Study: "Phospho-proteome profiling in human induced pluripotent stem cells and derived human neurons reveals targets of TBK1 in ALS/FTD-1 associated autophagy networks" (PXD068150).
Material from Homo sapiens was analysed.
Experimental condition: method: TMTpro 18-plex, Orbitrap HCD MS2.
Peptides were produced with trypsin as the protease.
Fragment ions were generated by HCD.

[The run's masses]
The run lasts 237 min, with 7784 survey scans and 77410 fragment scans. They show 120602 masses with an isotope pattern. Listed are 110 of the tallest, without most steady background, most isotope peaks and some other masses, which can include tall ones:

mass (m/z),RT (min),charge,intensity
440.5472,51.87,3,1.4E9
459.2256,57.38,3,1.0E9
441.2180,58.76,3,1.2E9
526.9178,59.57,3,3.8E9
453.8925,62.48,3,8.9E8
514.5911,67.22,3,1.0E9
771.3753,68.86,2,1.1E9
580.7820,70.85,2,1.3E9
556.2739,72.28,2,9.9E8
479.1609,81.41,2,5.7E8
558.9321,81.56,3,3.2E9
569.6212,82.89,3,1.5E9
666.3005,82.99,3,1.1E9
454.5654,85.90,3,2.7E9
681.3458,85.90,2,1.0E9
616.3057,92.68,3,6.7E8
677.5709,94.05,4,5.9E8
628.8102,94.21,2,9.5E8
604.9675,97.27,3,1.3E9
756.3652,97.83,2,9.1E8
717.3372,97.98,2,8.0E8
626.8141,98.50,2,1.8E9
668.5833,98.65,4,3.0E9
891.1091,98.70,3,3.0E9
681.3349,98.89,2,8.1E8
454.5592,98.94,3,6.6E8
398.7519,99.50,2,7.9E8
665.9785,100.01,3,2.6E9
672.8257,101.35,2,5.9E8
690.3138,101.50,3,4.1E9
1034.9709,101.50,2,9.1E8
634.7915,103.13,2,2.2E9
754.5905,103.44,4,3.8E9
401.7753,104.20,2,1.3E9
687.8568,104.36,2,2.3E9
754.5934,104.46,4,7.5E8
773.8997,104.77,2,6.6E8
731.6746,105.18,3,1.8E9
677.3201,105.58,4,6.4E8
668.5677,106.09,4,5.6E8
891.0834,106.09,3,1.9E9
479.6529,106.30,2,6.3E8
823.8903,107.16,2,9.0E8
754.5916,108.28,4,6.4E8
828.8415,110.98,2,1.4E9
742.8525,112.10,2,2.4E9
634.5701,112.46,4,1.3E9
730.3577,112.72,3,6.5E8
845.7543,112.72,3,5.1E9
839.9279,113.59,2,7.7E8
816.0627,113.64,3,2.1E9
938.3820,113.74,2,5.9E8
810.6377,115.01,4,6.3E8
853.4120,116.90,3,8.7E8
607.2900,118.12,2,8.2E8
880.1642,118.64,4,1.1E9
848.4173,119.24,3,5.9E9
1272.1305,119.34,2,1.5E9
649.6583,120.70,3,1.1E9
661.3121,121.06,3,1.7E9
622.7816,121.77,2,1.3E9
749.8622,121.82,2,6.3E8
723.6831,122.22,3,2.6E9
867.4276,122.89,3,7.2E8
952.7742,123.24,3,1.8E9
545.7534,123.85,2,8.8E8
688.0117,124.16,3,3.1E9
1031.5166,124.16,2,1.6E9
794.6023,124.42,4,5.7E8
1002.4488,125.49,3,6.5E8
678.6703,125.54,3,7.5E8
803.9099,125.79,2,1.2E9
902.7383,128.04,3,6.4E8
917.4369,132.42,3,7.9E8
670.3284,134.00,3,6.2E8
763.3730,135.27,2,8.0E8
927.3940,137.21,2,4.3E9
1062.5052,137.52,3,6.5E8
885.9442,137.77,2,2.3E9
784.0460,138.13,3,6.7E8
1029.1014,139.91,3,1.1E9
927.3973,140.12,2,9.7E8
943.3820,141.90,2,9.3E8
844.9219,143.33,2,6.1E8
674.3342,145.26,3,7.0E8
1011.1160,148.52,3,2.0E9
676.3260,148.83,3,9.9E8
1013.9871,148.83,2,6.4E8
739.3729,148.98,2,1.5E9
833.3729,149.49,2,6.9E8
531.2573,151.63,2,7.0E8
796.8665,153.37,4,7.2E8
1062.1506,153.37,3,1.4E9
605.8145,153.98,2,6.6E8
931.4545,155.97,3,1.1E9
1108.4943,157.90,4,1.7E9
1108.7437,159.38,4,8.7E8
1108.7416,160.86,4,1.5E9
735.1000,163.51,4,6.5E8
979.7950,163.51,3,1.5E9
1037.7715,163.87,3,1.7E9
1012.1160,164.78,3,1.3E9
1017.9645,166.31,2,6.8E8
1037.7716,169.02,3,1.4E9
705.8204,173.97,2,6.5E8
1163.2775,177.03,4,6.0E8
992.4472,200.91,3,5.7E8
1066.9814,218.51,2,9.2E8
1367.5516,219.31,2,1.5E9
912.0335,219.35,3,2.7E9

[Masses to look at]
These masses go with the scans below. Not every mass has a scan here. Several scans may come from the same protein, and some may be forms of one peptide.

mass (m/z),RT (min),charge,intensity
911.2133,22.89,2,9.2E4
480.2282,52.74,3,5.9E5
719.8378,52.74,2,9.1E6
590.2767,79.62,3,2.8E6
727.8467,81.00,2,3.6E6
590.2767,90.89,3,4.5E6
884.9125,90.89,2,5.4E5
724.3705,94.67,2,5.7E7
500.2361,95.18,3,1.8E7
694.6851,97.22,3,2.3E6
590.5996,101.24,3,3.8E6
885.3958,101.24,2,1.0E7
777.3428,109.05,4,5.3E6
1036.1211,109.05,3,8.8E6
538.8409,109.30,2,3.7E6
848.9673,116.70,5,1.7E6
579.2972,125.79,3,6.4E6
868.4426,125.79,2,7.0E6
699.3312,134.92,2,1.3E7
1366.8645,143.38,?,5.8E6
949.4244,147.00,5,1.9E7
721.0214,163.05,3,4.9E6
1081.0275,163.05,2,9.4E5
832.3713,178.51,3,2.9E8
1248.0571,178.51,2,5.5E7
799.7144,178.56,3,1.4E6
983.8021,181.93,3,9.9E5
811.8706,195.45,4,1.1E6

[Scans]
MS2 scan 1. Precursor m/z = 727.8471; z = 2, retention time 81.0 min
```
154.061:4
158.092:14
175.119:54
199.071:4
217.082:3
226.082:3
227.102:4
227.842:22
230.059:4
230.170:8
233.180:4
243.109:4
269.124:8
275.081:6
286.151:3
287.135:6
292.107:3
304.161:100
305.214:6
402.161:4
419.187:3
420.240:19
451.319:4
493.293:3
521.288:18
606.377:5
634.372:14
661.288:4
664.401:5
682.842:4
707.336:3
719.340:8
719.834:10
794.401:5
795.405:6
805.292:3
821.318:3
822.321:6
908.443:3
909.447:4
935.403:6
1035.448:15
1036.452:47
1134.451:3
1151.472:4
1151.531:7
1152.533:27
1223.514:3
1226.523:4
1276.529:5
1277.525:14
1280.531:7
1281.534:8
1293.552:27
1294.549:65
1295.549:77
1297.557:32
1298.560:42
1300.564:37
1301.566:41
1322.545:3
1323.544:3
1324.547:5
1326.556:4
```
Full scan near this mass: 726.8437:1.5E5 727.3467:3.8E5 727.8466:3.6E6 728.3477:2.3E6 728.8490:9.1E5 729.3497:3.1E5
Peak annotations:
y1-NH3: 158.092
y1: 175.119
y2-H2O: 286.151
y2-NH3: 287.135
y2: 304.161
whole tag: 305.214
y3-NH3: 402.161
y3: 419.187
b1: 420.240
a2: 493.293
b2: 521.288
a3: 606.377
b3: 634.372
y5: 661.288
b4: 794.401
y6: 821.318
b5: 908.443
b5 isotope: 909.447
y8: 1035.448
b7: 1151.531
Candidates:
* (tmtpro)-DTIC(cam)NQDER - 99%
From: Coronin-1C (CORO1C, Q9ULV4)

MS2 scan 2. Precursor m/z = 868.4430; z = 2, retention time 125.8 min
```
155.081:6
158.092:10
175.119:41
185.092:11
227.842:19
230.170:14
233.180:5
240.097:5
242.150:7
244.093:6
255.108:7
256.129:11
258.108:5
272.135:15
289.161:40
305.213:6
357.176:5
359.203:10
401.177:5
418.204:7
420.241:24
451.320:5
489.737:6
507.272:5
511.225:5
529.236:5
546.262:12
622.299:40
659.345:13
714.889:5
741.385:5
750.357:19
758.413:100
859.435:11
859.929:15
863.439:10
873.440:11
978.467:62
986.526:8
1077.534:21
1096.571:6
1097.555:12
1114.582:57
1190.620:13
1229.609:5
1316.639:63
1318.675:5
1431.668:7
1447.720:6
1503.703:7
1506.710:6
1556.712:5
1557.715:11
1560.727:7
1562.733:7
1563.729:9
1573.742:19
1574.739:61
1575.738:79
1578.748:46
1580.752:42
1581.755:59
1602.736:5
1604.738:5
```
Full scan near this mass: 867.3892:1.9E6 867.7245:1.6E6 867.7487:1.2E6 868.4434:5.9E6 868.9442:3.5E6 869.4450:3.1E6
Peak annotations:
y1-NH3: 158.092
y1: 175.119
internal QE-H2O: 240.097
internal QL: 242.150
internal DQ: 244.093
internal QE: 258.108
y2-NH3: 272.135
y2: 289.161
whole tag: 305.213
internal DQL: 357.176
y3-NH3: 401.177
y3: 418.204
b1: 420.241
b2: 507.272
y4-NH3: 529.236
y4: 546.262
b3: 622.299
y5: 659.345
y6-NH3: 741.385
b4: 750.357
y6: 758.413
prec-H2O 2+: 859.435
prec-NH3 2+: 859.929
b5: 863.439
y7: 873.440
b6: 978.467
y8: 986.526
b7: 1077.534
y9-H2O: 1096.571
y9-NH3: 1097.555
y9: 1114.582
b8: 1190.620
y10: 1229.609
y11: 1316.639
b9: 1318.675
b10: 1447.720
Candidates:
* (tmtpro)-DSDQLDVIQENR - 99%
From: E3 ubiquitin-protein ligase UBR4 (UBR4, Q5T4S7)

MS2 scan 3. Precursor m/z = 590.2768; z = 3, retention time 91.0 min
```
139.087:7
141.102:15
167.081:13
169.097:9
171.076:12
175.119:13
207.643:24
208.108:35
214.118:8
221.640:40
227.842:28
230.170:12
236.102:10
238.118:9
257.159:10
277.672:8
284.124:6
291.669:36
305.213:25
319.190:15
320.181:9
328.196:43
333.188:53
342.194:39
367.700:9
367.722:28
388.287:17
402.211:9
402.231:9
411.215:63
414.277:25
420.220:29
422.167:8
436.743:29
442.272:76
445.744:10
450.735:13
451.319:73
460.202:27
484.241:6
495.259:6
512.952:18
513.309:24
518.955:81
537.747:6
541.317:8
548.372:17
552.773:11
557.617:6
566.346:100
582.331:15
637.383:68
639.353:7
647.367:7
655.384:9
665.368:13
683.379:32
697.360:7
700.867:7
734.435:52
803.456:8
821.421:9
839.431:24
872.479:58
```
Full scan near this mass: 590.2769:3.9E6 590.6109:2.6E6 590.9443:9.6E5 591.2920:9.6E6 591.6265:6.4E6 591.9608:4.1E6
Peak annotations:
internal PA-CO: 141.102
internal PA: 169.097
b1 2+: 221.640
b2 2+: 257.159
internal PAD: 284.124
b3-H3PO4 2+: 291.669
whole tag: 305.213
b4-H3PO4 2+: 342.194
y4 2+: 367.722
y5-H3PO4 2+: 402.231
a1: 414.277
b1: 442.272
y6-H3PO4 2+: 445.744
y1: 451.319
b2: 513.309
prec-H3PO4 3+: 557.617
y2: 566.346
b3-H3PO4: 582.331
y3: 637.383
b4-H3PO4: 683.379
y4: 734.435
y5-H3PO4: 803.456
Candidates:
* (tmtpro)-HAS(ph)TSS(ph)PADK(tmtpro) - 95%
From: E3 ubiquitin-protein ligase UBR4 (UBR4, Q5T4S7)

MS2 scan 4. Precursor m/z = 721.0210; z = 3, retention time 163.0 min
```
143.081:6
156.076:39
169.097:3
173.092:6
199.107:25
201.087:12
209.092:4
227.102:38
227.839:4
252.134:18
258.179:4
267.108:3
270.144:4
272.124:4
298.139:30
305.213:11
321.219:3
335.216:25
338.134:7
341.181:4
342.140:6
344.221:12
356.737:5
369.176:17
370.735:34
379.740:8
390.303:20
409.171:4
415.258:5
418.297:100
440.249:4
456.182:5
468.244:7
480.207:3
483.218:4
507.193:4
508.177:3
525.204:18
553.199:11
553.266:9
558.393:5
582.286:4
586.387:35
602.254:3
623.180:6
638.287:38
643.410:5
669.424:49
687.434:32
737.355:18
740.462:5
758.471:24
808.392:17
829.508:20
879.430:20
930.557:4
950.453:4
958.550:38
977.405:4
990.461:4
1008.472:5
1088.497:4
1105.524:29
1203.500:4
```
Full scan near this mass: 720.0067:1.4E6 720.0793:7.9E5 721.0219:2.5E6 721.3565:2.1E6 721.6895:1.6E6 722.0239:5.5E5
Peak annotations:
internal AA: 143.081
y1: 156.076
internal PA: 169.097
internal AT: 173.092
internal EP-CO: 199.107
internal AE: 201.087
internal EP-H2O: 209.092
internal EP: 227.102
internal PAT-H2O: 252.134
y2-H2O: 267.108
internal PAT: 270.144
internal AAE: 272.124
internal AEP: 298.139
whole tag: 305.213
internal PATA: 341.181
y3: 342.140
internal AAEP: 369.176
a1: 390.303
b1: 418.297
y4: 456.182
internal PEAAV: 468.244
y5-H3PO4: 525.204
y11-H3PO4 2+: 553.266
a3: 558.393
b3: 586.387
y11 2+: 602.254
y5: 623.180
y6-H3PO4: 638.287
b4-H2O: 669.424
b4: 687.434
y7-H3PO4: 737.355
b5-H2O: 740.462
b5: 758.471
y8-H3PO4: 808.392
b6: 829.508
y9-H3PO4: 879.430
a7: 930.557
b7: 958.550
y9: 977.405
y10-H3PO4: 1008.472
y11-H3PO4: 1105.524
y11: 1203.500
Candidates:
* (tmtpro)-LPATAAEPEAAVIS(ph)NGEH - 99%
From: Hydroxymethylglutaryl-CoA synthase, cytoplasmic (HMGCS1, Q01581)

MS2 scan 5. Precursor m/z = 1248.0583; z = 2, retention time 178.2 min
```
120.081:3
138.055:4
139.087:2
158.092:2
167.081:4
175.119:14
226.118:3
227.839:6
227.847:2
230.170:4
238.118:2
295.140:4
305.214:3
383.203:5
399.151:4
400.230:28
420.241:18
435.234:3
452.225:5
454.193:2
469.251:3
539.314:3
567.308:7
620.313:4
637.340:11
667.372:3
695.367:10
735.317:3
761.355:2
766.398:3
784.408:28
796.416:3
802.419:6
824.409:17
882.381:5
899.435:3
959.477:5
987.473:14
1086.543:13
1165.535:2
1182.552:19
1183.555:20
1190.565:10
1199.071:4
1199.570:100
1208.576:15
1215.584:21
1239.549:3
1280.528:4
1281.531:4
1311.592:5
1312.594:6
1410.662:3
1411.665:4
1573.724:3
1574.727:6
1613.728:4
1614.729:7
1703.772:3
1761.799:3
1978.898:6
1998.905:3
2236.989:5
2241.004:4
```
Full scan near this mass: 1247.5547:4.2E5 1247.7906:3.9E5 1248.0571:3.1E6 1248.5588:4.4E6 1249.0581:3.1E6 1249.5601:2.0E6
Peak annotations:
imm F: 120.081
y1-NH3: 158.092
y1: 175.119
internal PQ: 226.118
whole tag: 305.214
y3-NH3: 383.203
internal PGED: 399.151
y3: 400.230
b1: 420.241
y4-H3PO4: 469.251
a2: 539.314
b2: 567.308
y6-H3PO4: 637.340
a3: 667.372
b3: 695.367
y6: 735.317
y7-H3PO4: 784.408
a4: 796.416
b4: 824.409
y7: 882.381
y8-H3PO4: 899.435
a5: 959.477
b5: 987.473
b6: 1086.543
y11-H3PO4: 1182.552
y11-H3PO4 isotope: 1183.555
prec-H3PO4 2+: 1199.071
b7: 1215.584
prec-NH3 2+: 1239.549
y11: 1280.528
y11 isotope: 1281.531
y12-H3PO4: 1311.592
y12-H3PO4 isotope: 1312.594
y13-H3PO4: 1410.662
y13-H3PO4 isotope: 1411.665
y14-H3PO4: 1573.724
b11: 1613.728
b11 isotope: 1614.729
Candidates:
* (tmtpro)-DFQEYVEPGEDFPAS(ph)PQR - 99%
From: Cytoplasmic dynein 1 light intermediate chain 1 (DYNC1LI1, Q9Y6G9)

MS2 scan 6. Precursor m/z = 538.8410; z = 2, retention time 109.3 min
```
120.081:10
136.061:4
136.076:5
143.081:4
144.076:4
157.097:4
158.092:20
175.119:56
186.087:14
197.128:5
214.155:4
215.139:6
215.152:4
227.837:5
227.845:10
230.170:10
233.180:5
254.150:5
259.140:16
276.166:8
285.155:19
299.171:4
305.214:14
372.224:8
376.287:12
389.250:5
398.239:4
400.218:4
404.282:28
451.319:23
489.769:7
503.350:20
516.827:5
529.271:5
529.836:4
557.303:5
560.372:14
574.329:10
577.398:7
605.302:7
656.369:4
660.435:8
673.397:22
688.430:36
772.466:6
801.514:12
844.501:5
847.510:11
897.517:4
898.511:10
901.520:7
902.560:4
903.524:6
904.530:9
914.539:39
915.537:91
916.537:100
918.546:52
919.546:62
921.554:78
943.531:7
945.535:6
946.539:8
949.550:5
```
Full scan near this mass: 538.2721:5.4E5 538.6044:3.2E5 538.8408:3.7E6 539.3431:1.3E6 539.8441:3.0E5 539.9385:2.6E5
Peak annotations:
y1-NH3: 158.092
y1: 175.119
y2-NH3: 259.140
y2: 276.166
internal VGQ: 285.155
internal GQL: 299.171
whole tag: 305.214
y3-NH3: 372.224
a1: 376.287
y3: 389.250
internal VGQL: 398.239
internal GQLT: 400.218
b1: 404.282
b2: 503.350
prec-H2O 2+: 529.836
y5-NH3: 557.303
b3: 560.372
y5: 574.329
y6-NH3: 656.369
a4: 660.435
y6: 673.397
b4: 688.430
b5: 801.514
b6: 902.560
Candidates:
* (tmtpro)-VVGQLTR - 99%
From: PRKC apoptosis WT1 regulator protein (PAWR, Q96IZ0)

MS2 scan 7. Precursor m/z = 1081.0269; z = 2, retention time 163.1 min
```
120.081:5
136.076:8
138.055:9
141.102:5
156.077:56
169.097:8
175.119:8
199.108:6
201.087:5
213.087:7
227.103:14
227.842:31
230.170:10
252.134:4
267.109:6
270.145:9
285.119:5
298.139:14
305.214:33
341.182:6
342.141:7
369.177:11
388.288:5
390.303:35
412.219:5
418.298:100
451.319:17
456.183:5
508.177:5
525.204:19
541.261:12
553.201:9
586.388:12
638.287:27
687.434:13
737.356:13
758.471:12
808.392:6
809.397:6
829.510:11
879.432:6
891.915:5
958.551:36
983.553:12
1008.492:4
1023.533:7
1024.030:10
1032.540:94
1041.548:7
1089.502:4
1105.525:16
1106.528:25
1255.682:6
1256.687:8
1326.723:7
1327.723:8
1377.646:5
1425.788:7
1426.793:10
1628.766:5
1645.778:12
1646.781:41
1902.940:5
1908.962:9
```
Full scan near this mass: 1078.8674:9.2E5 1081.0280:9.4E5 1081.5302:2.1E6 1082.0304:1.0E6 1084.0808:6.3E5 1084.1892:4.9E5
The same neutral mass as scan 4, at another charge and at about the same time. Shared peaks include scan 4's b3, b4, b5, b6, b7, y1, y3 and y4.
Peak annotations:
internal PA-CO: 141.102
y1: 156.077
internal PA: 169.097
internal EP-CO: 199.108
internal AE: 201.087
internal EP: 227.103
internal PAT-H2O: 252.134
y2-H2O: 267.109
internal PAT: 270.145
y2: 285.119
internal AEP: 298.139
whole tag: 305.214
internal PATA: 341.182
y3: 342.141
internal AAEP: 369.177
a1: 390.303
internal PATAA: 412.219
b1: 418.298
y4: 456.183
y5-H3PO4: 525.204
internal PATAAE: 541.261
b3: 586.388
y6-H3PO4: 638.287
b4: 687.434
y7-H3PO4: 737.356
b5: 758.471
y8-H3PO4: 808.392
y8-H3PO4 isotope: 809.397
b6: 829.510
y9-H3PO4: 879.432
b7: 958.551
y11-H3PO4: 1105.525
b10: 1255.682
b10 isotope: 1256.687
b11: 1326.723
b11 isotope: 1327.723
b12: 1425.788
b12 isotope: 1426.793
y17-H3PO4: 1645.778
Candidates:
* (tmtpro)-LPATAAEPEAAVIS(ph)NGEH - 99%
From: Hydroxymethylglutaryl-CoA synthase, cytoplasmic (HMGCS1, Q01581)

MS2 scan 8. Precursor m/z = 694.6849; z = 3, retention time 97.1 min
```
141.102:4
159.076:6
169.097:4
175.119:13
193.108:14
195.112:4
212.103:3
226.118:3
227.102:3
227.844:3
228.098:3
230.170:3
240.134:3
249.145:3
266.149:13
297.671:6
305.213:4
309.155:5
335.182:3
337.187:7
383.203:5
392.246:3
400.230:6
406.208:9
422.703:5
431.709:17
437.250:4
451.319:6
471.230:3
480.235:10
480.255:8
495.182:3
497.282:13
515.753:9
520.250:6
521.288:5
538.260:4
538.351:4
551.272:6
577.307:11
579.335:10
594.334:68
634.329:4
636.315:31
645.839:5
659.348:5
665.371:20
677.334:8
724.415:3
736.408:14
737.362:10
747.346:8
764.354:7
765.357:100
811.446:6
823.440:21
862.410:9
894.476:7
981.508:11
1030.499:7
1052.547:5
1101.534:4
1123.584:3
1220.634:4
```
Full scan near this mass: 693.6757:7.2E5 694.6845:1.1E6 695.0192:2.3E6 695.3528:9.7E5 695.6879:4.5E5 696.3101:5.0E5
Peak annotations:
internal PA-CO: 141.102
internal AS: 159.076
internal PA: 169.097
y1: 175.119
internal PP: 195.112
internal PQ: 226.118
internal EP: 227.102
internal PAA: 240.134
y4 2+: 249.145
internal PPA: 266.149
y5 2+: 297.671
whole tag: 305.213
internal PPAA: 337.187
y3-NH3: 383.203
b1: 392.246
y3: 400.230
y4-NH3: 480.255
y4: 497.282
b2: 521.288
y5-NH3: 577.307
y5: 594.334
b3: 636.315
y14 2+: 659.348
y6: 665.371
y7: 736.408
a4: 737.362
b4-H2O: 747.346
b4: 765.357
y8: 823.440
b5: 862.410
y9: 894.476
y10: 981.508
b7: 1030.499
y11: 1052.547
b8: 1101.534
y12: 1123.584
y13: 1220.634
Candidates:
* (tmtpro)-SEDEPPAASASAAPPPQR - 99%
From: PRKC apoptosis WT1 regulator protein (PAWR, Q96IZ0)

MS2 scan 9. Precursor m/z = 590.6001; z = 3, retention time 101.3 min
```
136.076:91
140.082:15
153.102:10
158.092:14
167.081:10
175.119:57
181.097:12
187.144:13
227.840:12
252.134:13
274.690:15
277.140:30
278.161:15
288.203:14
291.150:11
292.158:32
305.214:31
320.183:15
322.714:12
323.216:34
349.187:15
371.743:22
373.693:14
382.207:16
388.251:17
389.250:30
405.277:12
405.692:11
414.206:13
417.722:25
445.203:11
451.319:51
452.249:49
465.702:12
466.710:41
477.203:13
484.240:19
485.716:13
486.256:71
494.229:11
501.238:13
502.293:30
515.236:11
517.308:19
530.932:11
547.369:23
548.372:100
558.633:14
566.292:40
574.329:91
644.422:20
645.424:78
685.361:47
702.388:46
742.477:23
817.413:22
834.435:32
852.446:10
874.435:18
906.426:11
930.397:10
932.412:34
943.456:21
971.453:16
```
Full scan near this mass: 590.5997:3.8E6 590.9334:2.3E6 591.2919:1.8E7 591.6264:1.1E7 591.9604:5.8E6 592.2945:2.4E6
Peak annotations:
imm Y: 136.076
y1-NH3: 158.092
y1: 175.119
y2: 288.203
whole tag: 305.214
y3: 389.250
b1: 452.249
b2-CH4SO: 502.293
y4: 517.308
b2: 566.292
y5: 574.329
y6-NH3: 685.361
y6: 702.388
y7: 817.413
y8: 874.435
y9-H3PO4: 943.456
Candidates:
* (tmtpro)-M(ox)NYS(ph)GDQGQTIR - 98%
From: E3 ubiquitin-protein ligase UBR4 (UBR4, Q5T4S7)

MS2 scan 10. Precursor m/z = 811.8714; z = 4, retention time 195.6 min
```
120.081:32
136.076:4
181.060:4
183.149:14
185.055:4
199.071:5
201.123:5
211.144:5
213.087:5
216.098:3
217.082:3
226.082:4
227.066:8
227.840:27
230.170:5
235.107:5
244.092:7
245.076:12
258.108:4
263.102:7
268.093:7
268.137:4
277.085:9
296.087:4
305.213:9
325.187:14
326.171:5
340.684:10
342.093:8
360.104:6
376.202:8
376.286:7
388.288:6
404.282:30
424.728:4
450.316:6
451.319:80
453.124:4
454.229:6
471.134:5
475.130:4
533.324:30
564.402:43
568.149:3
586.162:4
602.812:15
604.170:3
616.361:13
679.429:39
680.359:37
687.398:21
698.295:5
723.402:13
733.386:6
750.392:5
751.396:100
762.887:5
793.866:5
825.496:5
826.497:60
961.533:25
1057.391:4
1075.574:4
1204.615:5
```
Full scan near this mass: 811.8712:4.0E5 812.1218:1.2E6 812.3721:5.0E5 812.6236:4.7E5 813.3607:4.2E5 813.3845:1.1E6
Peak annotations:
imm F: 120.081
internal PL-CO: 183.149
internal TV: 201.123
internal PL: 211.144
internal NE-CO: 216.098
internal ED-CO: 217.082
internal NE-H2O: 226.082
internal ED-H2O: 227.066
internal FD-CO: 235.107
internal NE: 244.092
internal ED: 245.076
internal FD: 263.102
internal EM(ox): 277.085
whole tag: 305.213
internal PLN: 325.187
internal EDD-H2O: 342.093
internal EDD: 360.104
a1: 376.286
b1: 404.282
y1: 451.319
internal PLNE: 454.229
internal DDED: 475.130
b2: 533.324
y2: 564.402
b3-CH4SO: 616.361
y3: 679.429
b3: 680.359
b4-CH4SO: 687.398
internal PLNEED: 698.295
a4: 723.402
b4-H2O: 733.386
b4: 751.396
y4: 826.497
b6: 961.533
b7: 1075.574
b8: 1204.615
Candidates:
* (tmtpro)-VEM(ox)APLNEEDDEDEDS(ph)TVFDIK(tmtpro) - 75%
* (tmtpro)-VEM(ox)APLNEEDDEDEDST(ph)VFDIK(tmtpro) - 25%
From: Membrane protein FAM174B (FAM174B, Q3ZCQ3)

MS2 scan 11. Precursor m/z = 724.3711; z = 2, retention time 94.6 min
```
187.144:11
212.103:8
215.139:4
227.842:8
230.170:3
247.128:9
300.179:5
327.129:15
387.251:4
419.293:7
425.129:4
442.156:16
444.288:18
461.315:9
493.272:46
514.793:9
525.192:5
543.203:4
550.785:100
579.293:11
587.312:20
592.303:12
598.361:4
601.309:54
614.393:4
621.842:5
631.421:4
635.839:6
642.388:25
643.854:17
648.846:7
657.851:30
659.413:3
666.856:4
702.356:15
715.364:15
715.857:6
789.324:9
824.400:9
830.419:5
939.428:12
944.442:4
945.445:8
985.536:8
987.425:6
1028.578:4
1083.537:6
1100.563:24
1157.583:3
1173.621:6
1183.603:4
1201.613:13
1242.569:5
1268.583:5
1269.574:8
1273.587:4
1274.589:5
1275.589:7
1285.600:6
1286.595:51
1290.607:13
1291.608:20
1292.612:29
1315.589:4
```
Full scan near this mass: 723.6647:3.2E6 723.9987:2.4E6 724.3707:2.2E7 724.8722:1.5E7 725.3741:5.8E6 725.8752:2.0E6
Peak annotations:
internal TL-CO: 187.144
internal PN: 212.103
internal TL: 215.139
y2: 247.128
internal PND: 327.129
internal PNDD: 442.156
b1: 461.315
b6 2+: 493.272
internal PNDDT: 543.203
b7 2+: 550.785
b8-H2O 2+: 592.303
b8 2+: 601.309
a3: 631.421
b3-NH3: 642.388
b9-H2O 2+: 648.846
b9 2+: 657.851
b3: 659.413
prec-H2O 2+: 715.364
prec-NH3 2+: 715.857
y7: 789.324
b6: 985.536
y9: 987.425
b7-NH3: 1083.537
b7: 1100.563
a8: 1173.621
b8-H2O: 1183.603
b8: 1201.613
Candidates:
* (tmtpro)-RPTPNDDTLD - 99%
From: Hydroxymethylglutaryl-CoA synthase, cytoplasmic (HMGCS1, Q01581)

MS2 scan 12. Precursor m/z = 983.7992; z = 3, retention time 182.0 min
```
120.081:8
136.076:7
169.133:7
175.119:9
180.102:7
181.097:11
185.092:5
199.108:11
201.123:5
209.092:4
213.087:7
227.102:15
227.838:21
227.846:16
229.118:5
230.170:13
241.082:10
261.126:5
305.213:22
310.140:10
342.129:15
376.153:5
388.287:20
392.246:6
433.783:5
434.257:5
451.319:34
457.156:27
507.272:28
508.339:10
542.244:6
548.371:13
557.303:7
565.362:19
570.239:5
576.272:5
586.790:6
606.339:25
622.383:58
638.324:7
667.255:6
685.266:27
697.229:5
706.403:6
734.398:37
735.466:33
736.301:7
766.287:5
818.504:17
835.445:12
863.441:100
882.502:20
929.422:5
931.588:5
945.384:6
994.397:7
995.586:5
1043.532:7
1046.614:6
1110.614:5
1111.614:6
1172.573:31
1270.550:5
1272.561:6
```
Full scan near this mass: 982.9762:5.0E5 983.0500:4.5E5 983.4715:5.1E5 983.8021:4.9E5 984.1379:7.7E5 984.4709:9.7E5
Peak annotations:
internal EP-CO: 199.108
internal DL-CO: 201.123
internal EP-H2O: 209.092
internal EP: 227.102
internal DL: 229.118
internal IM(ox): 261.126
whole tag: 305.213
internal PED: 342.129
internal DIM(ox): 376.153
b1: 392.246
y1: 451.319
internal PEDD: 457.156
b2: 507.272
y2: 565.362
internal PEDDL: 570.239
b3: 606.339
y3: 622.383
internal PEDDLD: 685.266
a4: 706.403
b4: 734.398
y4: 735.466
y5-CH4SO: 818.504
a5: 835.445
b5: 863.441
y5: 882.502
y6-CH4SO: 931.588
y6: 995.586
b7-H3PO4: 1043.532
y7-CH4SO: 1046.614
y7: 1110.614
y7 isotope: 1111.614
b8-H3PO4: 1172.573
b8: 1270.550
Candidates:
* (tmtpro)-SDVQEPT(ph)EPEDDLDIM(ox)LGNK(tmtpro) - 99%
From: Eukaryotic translation initiation factor 2 subunit 2 (EIF2S2, P20042)

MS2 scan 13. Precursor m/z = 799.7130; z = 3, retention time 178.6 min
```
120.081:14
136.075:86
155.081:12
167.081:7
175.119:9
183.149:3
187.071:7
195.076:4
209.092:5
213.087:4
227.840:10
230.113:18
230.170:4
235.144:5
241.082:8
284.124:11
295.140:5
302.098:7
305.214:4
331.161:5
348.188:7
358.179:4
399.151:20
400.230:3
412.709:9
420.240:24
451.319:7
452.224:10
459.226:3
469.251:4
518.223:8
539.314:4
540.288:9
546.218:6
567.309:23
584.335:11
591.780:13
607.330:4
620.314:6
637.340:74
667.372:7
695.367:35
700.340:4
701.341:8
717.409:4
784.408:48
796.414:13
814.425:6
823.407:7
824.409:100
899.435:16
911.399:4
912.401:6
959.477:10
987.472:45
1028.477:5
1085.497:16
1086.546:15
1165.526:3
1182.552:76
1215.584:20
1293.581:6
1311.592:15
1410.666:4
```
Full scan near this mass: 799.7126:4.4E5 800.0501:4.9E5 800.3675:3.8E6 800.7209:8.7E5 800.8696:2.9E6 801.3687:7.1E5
Relative to scan 5, the neutral mass is about 97.98 Da lighter. Recurring here: scan 5's b2, b3, b4, b5, b6, b7, y1 and y3. Shifted by that mass: scan 5's y6 to 637.340, y7 to 784.408, y11 to 1182.552.
Peak annotations:
imm F: 120.081
imm Y: 136.075
internal PG: 155.081
internal S(-h2o)P: 167.081
y1: 175.119
internal GE: 187.071
internal EPG: 284.124
internal S(-h2o)PQ: 295.140
internal GED: 302.098
whole tag: 305.214
internal PGED: 399.151
y3: 400.230
b1: 420.240
y4-NH3: 452.224
y4: 469.251
a2: 539.314
y5: 540.288
internal PGEDF: 546.218
b2: 567.309
y11 2+: 591.780
y6-NH3: 620.314
y6: 637.340
a3: 667.372
b3: 695.367
y7: 784.408
a4: 796.414
b4: 824.409
y8: 899.435
a5: 959.477
b5: 987.472
y9: 1028.477
y10: 1085.497
b6: 1086.546
y11-NH3: 1165.526
y11: 1182.552
b7: 1215.584
y12-H2O: 1293.581
y12: 1311.592
y13: 1410.666
Candidates:
* (tmtpro)-DFQEYVEPGEDFPAS(-h2o)PQR - 90%
From: Cytoplasmic dynein 1 light intermediate chain 1 (DYNC1LI1, Q9Y6G9)

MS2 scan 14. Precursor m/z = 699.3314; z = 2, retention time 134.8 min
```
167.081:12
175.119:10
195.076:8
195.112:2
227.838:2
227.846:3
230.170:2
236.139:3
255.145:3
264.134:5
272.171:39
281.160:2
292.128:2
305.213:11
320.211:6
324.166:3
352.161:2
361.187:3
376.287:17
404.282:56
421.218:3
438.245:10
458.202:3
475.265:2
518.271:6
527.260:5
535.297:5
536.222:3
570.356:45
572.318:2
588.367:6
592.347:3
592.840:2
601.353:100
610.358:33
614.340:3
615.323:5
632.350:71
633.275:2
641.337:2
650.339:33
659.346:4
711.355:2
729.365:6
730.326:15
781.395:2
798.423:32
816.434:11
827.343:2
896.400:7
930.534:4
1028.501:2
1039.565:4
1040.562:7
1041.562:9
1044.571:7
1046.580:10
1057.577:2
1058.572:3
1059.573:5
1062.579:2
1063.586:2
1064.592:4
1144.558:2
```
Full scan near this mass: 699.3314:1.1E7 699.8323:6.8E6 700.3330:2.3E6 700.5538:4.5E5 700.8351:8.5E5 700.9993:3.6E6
Peak annotations:
y1: 175.119
internal PP: 195.112
y2-NH3: 255.145
y2: 272.171
whole tag: 305.213
a1: 376.287
b1: 404.282
y4-H3PO4: 438.245
y5-H3PO4: 535.297
y4: 536.222
b3-H3PO4: 570.356
y6-H3PO4: 632.350
y5: 633.275
prec-H3PO4 2+: 650.339
y6: 730.326
y8-H3PO4: 896.400
Candidates:
* (tmtpro)-VPS(ph)PPPS(ph)PR - 99%
From: Pleckstrin homology domain-containing family G member 5 (PLEKHG5, O94827)

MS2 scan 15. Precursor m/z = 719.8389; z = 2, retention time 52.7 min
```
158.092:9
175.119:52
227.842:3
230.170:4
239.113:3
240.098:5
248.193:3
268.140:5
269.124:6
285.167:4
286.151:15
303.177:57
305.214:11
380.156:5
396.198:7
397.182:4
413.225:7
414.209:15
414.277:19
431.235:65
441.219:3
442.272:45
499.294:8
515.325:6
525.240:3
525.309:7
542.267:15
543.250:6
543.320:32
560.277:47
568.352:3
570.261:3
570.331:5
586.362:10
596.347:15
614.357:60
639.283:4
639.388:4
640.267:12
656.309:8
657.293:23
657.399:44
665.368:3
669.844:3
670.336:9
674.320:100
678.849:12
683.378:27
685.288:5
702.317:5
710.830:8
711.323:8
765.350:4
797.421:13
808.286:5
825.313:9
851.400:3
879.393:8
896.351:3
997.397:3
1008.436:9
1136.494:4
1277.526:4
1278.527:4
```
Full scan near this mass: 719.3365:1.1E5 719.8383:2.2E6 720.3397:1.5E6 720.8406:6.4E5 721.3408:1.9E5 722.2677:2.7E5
Peak annotations:
y1-NH3: 158.092
y1: 175.119
y2-H2O: 285.167
y2-NH3: 286.151
y2: 303.177
whole tag: 305.214
y3-H2O: 413.225
y3-NH3: 414.209
a1: 414.277
y3: 431.235
b1: 442.272
a2: 515.325
b2-H2O: 525.309
y4-H2O: 542.267
y4-NH3: 543.250
b2: 543.320
y4: 560.277
a3: 586.362
b3-H2O: 596.347
b3: 614.357
y5-H2O: 656.309
y5-NH3: 657.293
y5: 674.320
prec-H2O 2+: 710.830
prec-NH3 2+: 711.323
b4: 765.350
y6-NH3: 808.286
y6: 825.313
a5: 851.400
b5: 879.393
y7: 896.351
y8: 997.397
b6: 1008.436
b7: 1136.494
Candidates:
* (tmtpro)-HTAC(triox)NEQQR - 90%
From: E3 ubiquitin-protein ligase UBR4 (UBR4, Q5T4S7)

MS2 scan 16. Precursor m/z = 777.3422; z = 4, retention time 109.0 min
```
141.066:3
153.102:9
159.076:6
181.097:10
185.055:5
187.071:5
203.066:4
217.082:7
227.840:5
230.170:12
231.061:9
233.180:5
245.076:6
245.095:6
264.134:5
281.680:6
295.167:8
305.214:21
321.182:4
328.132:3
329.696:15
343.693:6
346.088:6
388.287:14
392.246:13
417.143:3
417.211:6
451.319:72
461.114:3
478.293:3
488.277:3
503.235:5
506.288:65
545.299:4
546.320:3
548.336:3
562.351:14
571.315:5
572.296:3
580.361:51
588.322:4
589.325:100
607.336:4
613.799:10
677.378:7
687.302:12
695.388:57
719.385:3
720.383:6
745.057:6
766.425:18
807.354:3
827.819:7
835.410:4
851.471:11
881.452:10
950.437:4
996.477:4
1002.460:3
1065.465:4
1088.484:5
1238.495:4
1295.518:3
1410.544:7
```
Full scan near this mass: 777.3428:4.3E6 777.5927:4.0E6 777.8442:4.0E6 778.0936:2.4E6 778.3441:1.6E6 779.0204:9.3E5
Peak annotations:
internal DA-CO: 159.076
internal DA: 187.071
internal DD-CO: 203.066
internal DE-CO: 217.082
internal DD: 231.061
internal DE: 245.076
internal PM(ox): 245.095
y2-H2O 2+: 281.680
whole tag: 305.214
internal DDD: 346.088
b1: 392.246
internal PM(ox)GD: 417.143
y1: 451.319
internal DDDD: 461.114
a2: 478.293
b2-H2O: 488.277
b2: 506.288
internal DK(tmtpro): 548.336
y2-H2O: 562.351
y2: 580.361
b3-H3PO4: 589.325
y3-H2O: 677.378
b3: 687.302
y3: 695.388
b8-H3PO4 2+: 719.385
internal GDK(tmtpro)D: 720.383
y4: 766.425
y16 3+: 807.354
y5: 881.452
y6: 996.477
y12 2+: 1002.460
y14 2+: 1088.484
Candidates:
* (tmtpro)-SNT(ph)PM(ox)GDK(tmtpro)DDDDDDDADEK(tmtpro) - 99%
From: E3 ubiquitin-protein ligase UBR4 (UBR4, Q5T4S7)

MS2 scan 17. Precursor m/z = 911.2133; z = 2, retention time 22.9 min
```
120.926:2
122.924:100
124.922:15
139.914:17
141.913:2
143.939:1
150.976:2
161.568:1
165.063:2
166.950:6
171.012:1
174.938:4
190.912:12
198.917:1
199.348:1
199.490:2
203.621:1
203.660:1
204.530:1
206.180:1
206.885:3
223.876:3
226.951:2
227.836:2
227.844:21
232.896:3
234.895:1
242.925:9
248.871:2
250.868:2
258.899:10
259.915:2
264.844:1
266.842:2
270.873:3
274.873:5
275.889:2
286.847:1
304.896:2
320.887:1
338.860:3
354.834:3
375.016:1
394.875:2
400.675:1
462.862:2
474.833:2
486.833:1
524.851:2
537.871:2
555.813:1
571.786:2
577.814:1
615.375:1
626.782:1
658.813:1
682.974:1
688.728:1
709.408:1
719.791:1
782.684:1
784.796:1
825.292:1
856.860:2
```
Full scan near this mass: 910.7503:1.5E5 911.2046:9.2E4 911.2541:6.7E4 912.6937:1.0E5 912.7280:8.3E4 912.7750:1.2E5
Peak annotations: none made
Candidates: none found

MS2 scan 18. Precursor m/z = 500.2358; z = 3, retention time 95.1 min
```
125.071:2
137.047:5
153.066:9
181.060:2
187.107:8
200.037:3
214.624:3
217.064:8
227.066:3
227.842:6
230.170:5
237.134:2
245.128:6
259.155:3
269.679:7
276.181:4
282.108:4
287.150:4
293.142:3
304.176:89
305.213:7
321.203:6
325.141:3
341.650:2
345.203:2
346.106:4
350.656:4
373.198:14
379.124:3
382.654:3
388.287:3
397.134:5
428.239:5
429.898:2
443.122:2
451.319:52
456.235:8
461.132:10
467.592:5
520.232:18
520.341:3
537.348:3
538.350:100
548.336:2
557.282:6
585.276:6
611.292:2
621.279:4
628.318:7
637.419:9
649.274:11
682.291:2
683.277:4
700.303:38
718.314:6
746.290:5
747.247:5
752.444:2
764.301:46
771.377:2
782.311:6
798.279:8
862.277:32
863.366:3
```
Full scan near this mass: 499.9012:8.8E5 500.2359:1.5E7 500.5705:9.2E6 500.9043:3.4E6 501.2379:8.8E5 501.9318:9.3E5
Peak annotations: none made
Candidates: no peptide assigned

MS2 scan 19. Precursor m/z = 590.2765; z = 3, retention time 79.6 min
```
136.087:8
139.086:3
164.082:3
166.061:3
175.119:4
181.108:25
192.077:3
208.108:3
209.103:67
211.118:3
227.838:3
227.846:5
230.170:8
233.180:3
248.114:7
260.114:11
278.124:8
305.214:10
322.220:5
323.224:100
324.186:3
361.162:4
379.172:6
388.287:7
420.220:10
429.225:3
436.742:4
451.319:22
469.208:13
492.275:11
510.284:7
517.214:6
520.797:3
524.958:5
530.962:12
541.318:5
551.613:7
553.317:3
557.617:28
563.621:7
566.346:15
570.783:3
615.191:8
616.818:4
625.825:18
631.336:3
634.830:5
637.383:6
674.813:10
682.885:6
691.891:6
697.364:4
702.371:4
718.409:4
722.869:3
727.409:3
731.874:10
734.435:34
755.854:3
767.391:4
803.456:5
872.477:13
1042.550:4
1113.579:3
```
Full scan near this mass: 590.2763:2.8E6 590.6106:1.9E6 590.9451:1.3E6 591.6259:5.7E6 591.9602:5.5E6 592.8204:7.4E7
Peak annotations:
whole tag: 305.214
y1: 451.319
b6-H3PO4 2+: 469.208
prec-H3PO4 3+: 557.617
y2: 566.346
y3: 637.383
y4: 734.435
y5-H3PO4: 803.456
Candidates:
* (tmtpro)-HAS(ph)TSS(ph)PADK(tmtpro) - 35%
* (tmtpro)-HASTS(ph)S(ph)PADK(tmtpro) - 35%
* (tmtpro)-HAST(ph)SS(ph)PADK(tmtpro) - 15%
From: E3 ubiquitin-protein ligase UBR4 (UBR4, Q5T4S7)

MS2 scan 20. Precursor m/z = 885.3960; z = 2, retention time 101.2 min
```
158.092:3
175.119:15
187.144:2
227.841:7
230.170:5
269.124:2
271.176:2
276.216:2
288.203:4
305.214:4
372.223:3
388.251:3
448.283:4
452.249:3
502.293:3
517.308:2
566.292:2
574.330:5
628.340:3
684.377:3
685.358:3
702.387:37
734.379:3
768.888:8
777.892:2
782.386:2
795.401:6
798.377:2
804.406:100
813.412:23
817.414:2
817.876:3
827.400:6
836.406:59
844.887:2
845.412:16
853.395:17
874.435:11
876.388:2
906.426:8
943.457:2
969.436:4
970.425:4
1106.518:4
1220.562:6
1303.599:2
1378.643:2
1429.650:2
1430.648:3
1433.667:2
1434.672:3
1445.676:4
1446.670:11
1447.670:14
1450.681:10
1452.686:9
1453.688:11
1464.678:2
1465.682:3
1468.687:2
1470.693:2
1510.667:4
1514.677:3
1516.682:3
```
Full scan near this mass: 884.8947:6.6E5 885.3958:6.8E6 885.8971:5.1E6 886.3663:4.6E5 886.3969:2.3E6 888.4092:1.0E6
The same neutral mass as scan 9, at another charge and at about the same time. Recurring here: that scan's b2, y1, y2, y4, y5, y6, y7 and y8.
Peak annotations:
y1-NH3: 158.092
y1: 175.119
y2-NH3: 271.176
y2: 288.203
whole tag: 305.214
y3-NH3: 372.223
b1: 452.249
b2-CH4SO: 502.293
y4: 517.308
b2: 566.292
y5: 574.330
y6-H2O: 684.377
y6-NH3: 685.358
y6: 702.387
b4-H3PO4: 798.377
y7: 817.414
prec-H3PO4 2+: 836.406
prec-CH4SO 2+: 853.395
y8: 874.435
prec-H2O 2+: 876.388
y9-H3PO4: 943.457
b6-H3PO4: 970.425
y10-H3PO4: 1106.518
y11-H3PO4: 1220.562
Candidates:
* (tmtpro)-M(ox)NYS(ph)GDQGQTIR - 99%
From: E3 ubiquitin-protein ligase UBR4 (UBR4, Q5T4S7)

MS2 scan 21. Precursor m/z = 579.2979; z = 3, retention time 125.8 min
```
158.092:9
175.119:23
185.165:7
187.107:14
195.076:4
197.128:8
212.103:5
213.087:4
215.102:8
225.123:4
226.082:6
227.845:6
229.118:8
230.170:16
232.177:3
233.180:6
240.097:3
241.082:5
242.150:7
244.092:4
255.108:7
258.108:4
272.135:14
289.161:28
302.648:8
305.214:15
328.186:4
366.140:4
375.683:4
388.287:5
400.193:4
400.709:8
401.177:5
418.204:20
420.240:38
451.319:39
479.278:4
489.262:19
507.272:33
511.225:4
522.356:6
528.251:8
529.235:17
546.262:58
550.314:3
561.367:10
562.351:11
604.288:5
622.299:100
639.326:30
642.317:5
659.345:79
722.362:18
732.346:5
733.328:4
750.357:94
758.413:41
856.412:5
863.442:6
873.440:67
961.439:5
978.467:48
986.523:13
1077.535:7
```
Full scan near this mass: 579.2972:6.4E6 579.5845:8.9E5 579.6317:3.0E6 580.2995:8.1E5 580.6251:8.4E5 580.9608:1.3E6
The same neutral mass as scan 2, in a different charge state and at about the same time. Shared peaks include that scan's y1, y2, y3, y4, y5, y6, y7 and y8.
Peak annotations:
y1-NH3: 158.092
y1: 175.119
internal DV-CO: 187.107
internal DV: 215.102
internal LD: 229.118
internal QE-H2O: 240.097
internal QL: 242.150
internal DQ: 244.092
internal QE: 258.108
y2-NH3: 272.135
y2: 289.161
whole tag: 305.214
internal LDV: 328.186
y3-H2O: 400.193
y3-NH3: 401.177
y3: 418.204
b1: 420.240
a2: 479.278
b2-H2O: 489.262
b2: 507.272
y4-H2O: 528.251
y4-NH3: 529.235
y4: 546.262
b3-H2O: 604.288
b3: 622.299
y5-NH3: 642.317
y5: 659.345
a4: 722.362
b4-H2O: 732.346
b4-NH3: 733.328
b4: 750.357
y6: 758.413
y7-NH3: 856.412
b5: 863.442
y7: 873.440
b6-NH3: 961.439
b6: 978.467
y8: 986.523
b7: 1077.535
Candidates:
* (tmtpro)-DSDQLDVIQENR - 99%
From: E3 ubiquitin-protein ligase UBR4 (UBR4, Q5T4S7)

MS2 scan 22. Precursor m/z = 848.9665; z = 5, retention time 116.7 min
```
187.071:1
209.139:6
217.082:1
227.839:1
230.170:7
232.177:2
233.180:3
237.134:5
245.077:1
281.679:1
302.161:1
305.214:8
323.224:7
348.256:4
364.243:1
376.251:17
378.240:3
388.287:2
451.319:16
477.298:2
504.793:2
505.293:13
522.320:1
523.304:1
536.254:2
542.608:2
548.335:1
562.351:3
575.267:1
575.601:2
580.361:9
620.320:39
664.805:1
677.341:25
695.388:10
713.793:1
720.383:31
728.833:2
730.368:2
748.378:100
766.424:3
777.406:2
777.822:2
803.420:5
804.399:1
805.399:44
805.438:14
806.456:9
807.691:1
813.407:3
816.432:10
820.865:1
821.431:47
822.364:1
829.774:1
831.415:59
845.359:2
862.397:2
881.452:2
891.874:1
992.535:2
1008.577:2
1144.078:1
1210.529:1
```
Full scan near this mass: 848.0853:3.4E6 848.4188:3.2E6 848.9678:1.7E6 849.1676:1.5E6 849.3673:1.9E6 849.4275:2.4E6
Compared with scan 16, the neutral mass is about 1134.46 Da heavier. Shared peaks include scan 16's y1, y2, y3, y4 and y5.
Peak annotations:
y2-H2O 2+: 281.679
whole tag: 305.214
b4 2+: 378.240
y1: 451.319
b7-H3PO4 2+: 504.793
y2-H2O: 562.351
y2: 580.361
y3: 695.388
y4: 766.424
prec-H2O 5+: 845.359
b12-H3PO4 2+: 862.397
y5: 881.452
b7-H3PO4: 1008.577
y16 2+: 1210.529
Candidates:
* (tmtpro)-HVTLPSS(ph)PRS(ph)NT(ph)PM(ox)GDK(tmtpro)DDDDDDDADEK(tmtpro) - 65%
* (tmtpro)-HVTLPS(ph)SPRS(ph)NT(ph)PM(ox)GDK(tmtpro)DDDDDDDADEK(tmtpro) - 15%
From: E3 ubiquitin-protein ligase UBR4 (UBR4, Q5T4S7), if the peptide is right

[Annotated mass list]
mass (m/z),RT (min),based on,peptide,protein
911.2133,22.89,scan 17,no label,-
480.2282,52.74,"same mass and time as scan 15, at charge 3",(tmtpro)-HTAC(triox)NEQQR,UBR4
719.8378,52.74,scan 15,(tmtpro)-HTAC(triox)NEQQR,UBR4
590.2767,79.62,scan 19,(tmtpro)-HAS(ph)TSS(ph)PADK(tmtpro) (site uncertain),UBR4
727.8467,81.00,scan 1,(tmtpro)-DTIC(cam)NQDER,CORO1C
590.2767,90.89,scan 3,(tmtpro)-HAS(ph)TSS(ph)PADK(tmtpro),UBR4
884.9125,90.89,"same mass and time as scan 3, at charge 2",(tmtpro)-HAS(ph)TSS(ph)PADK(tmtpro),UBR4
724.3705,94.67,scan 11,(tmtpro)-RPTPNDDTLD,HMGCS1
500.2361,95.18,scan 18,no label,-
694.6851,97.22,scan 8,(tmtpro)-SEDEPPAASASAAPPPQR,PAWR
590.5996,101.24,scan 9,(tmtpro)-M(ox)NYS(ph)GDQGQTIR,UBR4
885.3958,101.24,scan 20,(tmtpro)-M(ox)NYS(ph)GDQGQTIR,UBR4
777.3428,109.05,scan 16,(tmtpro)-SNT(ph)PM(ox)GDK(tmtpro)DDDDDDDADEK(tmtpro),UBR4
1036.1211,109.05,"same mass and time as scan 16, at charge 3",(tmtpro)-SNT(ph)PM(ox)GDK(tmtpro)DDDDDDDADEK(tmtpro),UBR4
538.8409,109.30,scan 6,(tmtpro)-VVGQLTR,PAWR
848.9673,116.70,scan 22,(tmtpro)-HVTLPSS(ph)PRS(ph)NT(ph)PM(ox)GDK(tmtpro)DDDDDDDADEK(tmtpro) (uncertain),"UBR4, if the peptide is right"
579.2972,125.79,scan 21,(tmtpro)-DSDQLDVIQENR,UBR4
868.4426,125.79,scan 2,(tmtpro)-DSDQLDVIQENR,UBR4
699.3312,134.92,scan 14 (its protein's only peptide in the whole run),(tmtpro)-VPS(ph)PPPS(ph)PR,PLEKHG5 (rests on one peptide)
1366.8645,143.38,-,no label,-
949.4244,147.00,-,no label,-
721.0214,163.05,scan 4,(tmtpro)-LPATAAEPEAAVIS(ph)NGEH,HMGCS1
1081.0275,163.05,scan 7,(tmtpro)-LPATAAEPEAAVIS(ph)NGEH,HMGCS1
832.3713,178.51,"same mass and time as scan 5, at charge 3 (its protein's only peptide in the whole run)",(tmtpro)-DFQEYVEPGEDFPAS(ph)PQR,DYNC1LI1 (rests on one peptide)
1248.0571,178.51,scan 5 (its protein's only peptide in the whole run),(tmtpro)-DFQEYVEPGEDFPAS(ph)PQR,DYNC1LI1 (rests on one peptide)
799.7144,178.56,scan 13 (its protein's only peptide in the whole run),(tmtpro)-DFQEYVEPGEDFPAS(-h2o)PQR,DYNC1LI1 (rests on one peptide)
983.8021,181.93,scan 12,(tmtpro)-SDVQEPT(ph)EPEDDLDIM(ox)LGNK(tmtpro),EIF2S2
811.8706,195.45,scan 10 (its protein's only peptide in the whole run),(tmtpro)-VEM(ox)APLNEEDDEDEDS(ph)TVFDIK(tmtpro) (site uncertain),FAM174B (rests on one peptide)

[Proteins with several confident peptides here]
- Scans 2, 3, 9, 15, 16, 19, 20 and 21: 5 peptides of E3 ubiquitin-protein ligase UBR4 (UBR4, Q5T4S7). These scans cover residues 1478-1489, 1758-1767, 1875-1886, 2219-2227 and 2722-2740 of its 5183 residues. Scan 22 may belong here too.
- Scans 4, 7 and 11: 2 peptides of Hydroxymethylglutaryl-CoA synthase, cytoplasmic (HMGCS1, Q01581). These scans cover residues 469-478 and 503-520 of its 520 residues.
- Scans 6 and 8: 2 peptides of PRKC apoptosis WT1 regulator protein (PAWR, Q96IZ0). These scans cover residues 108-125 and 334-340 of its 340 residues.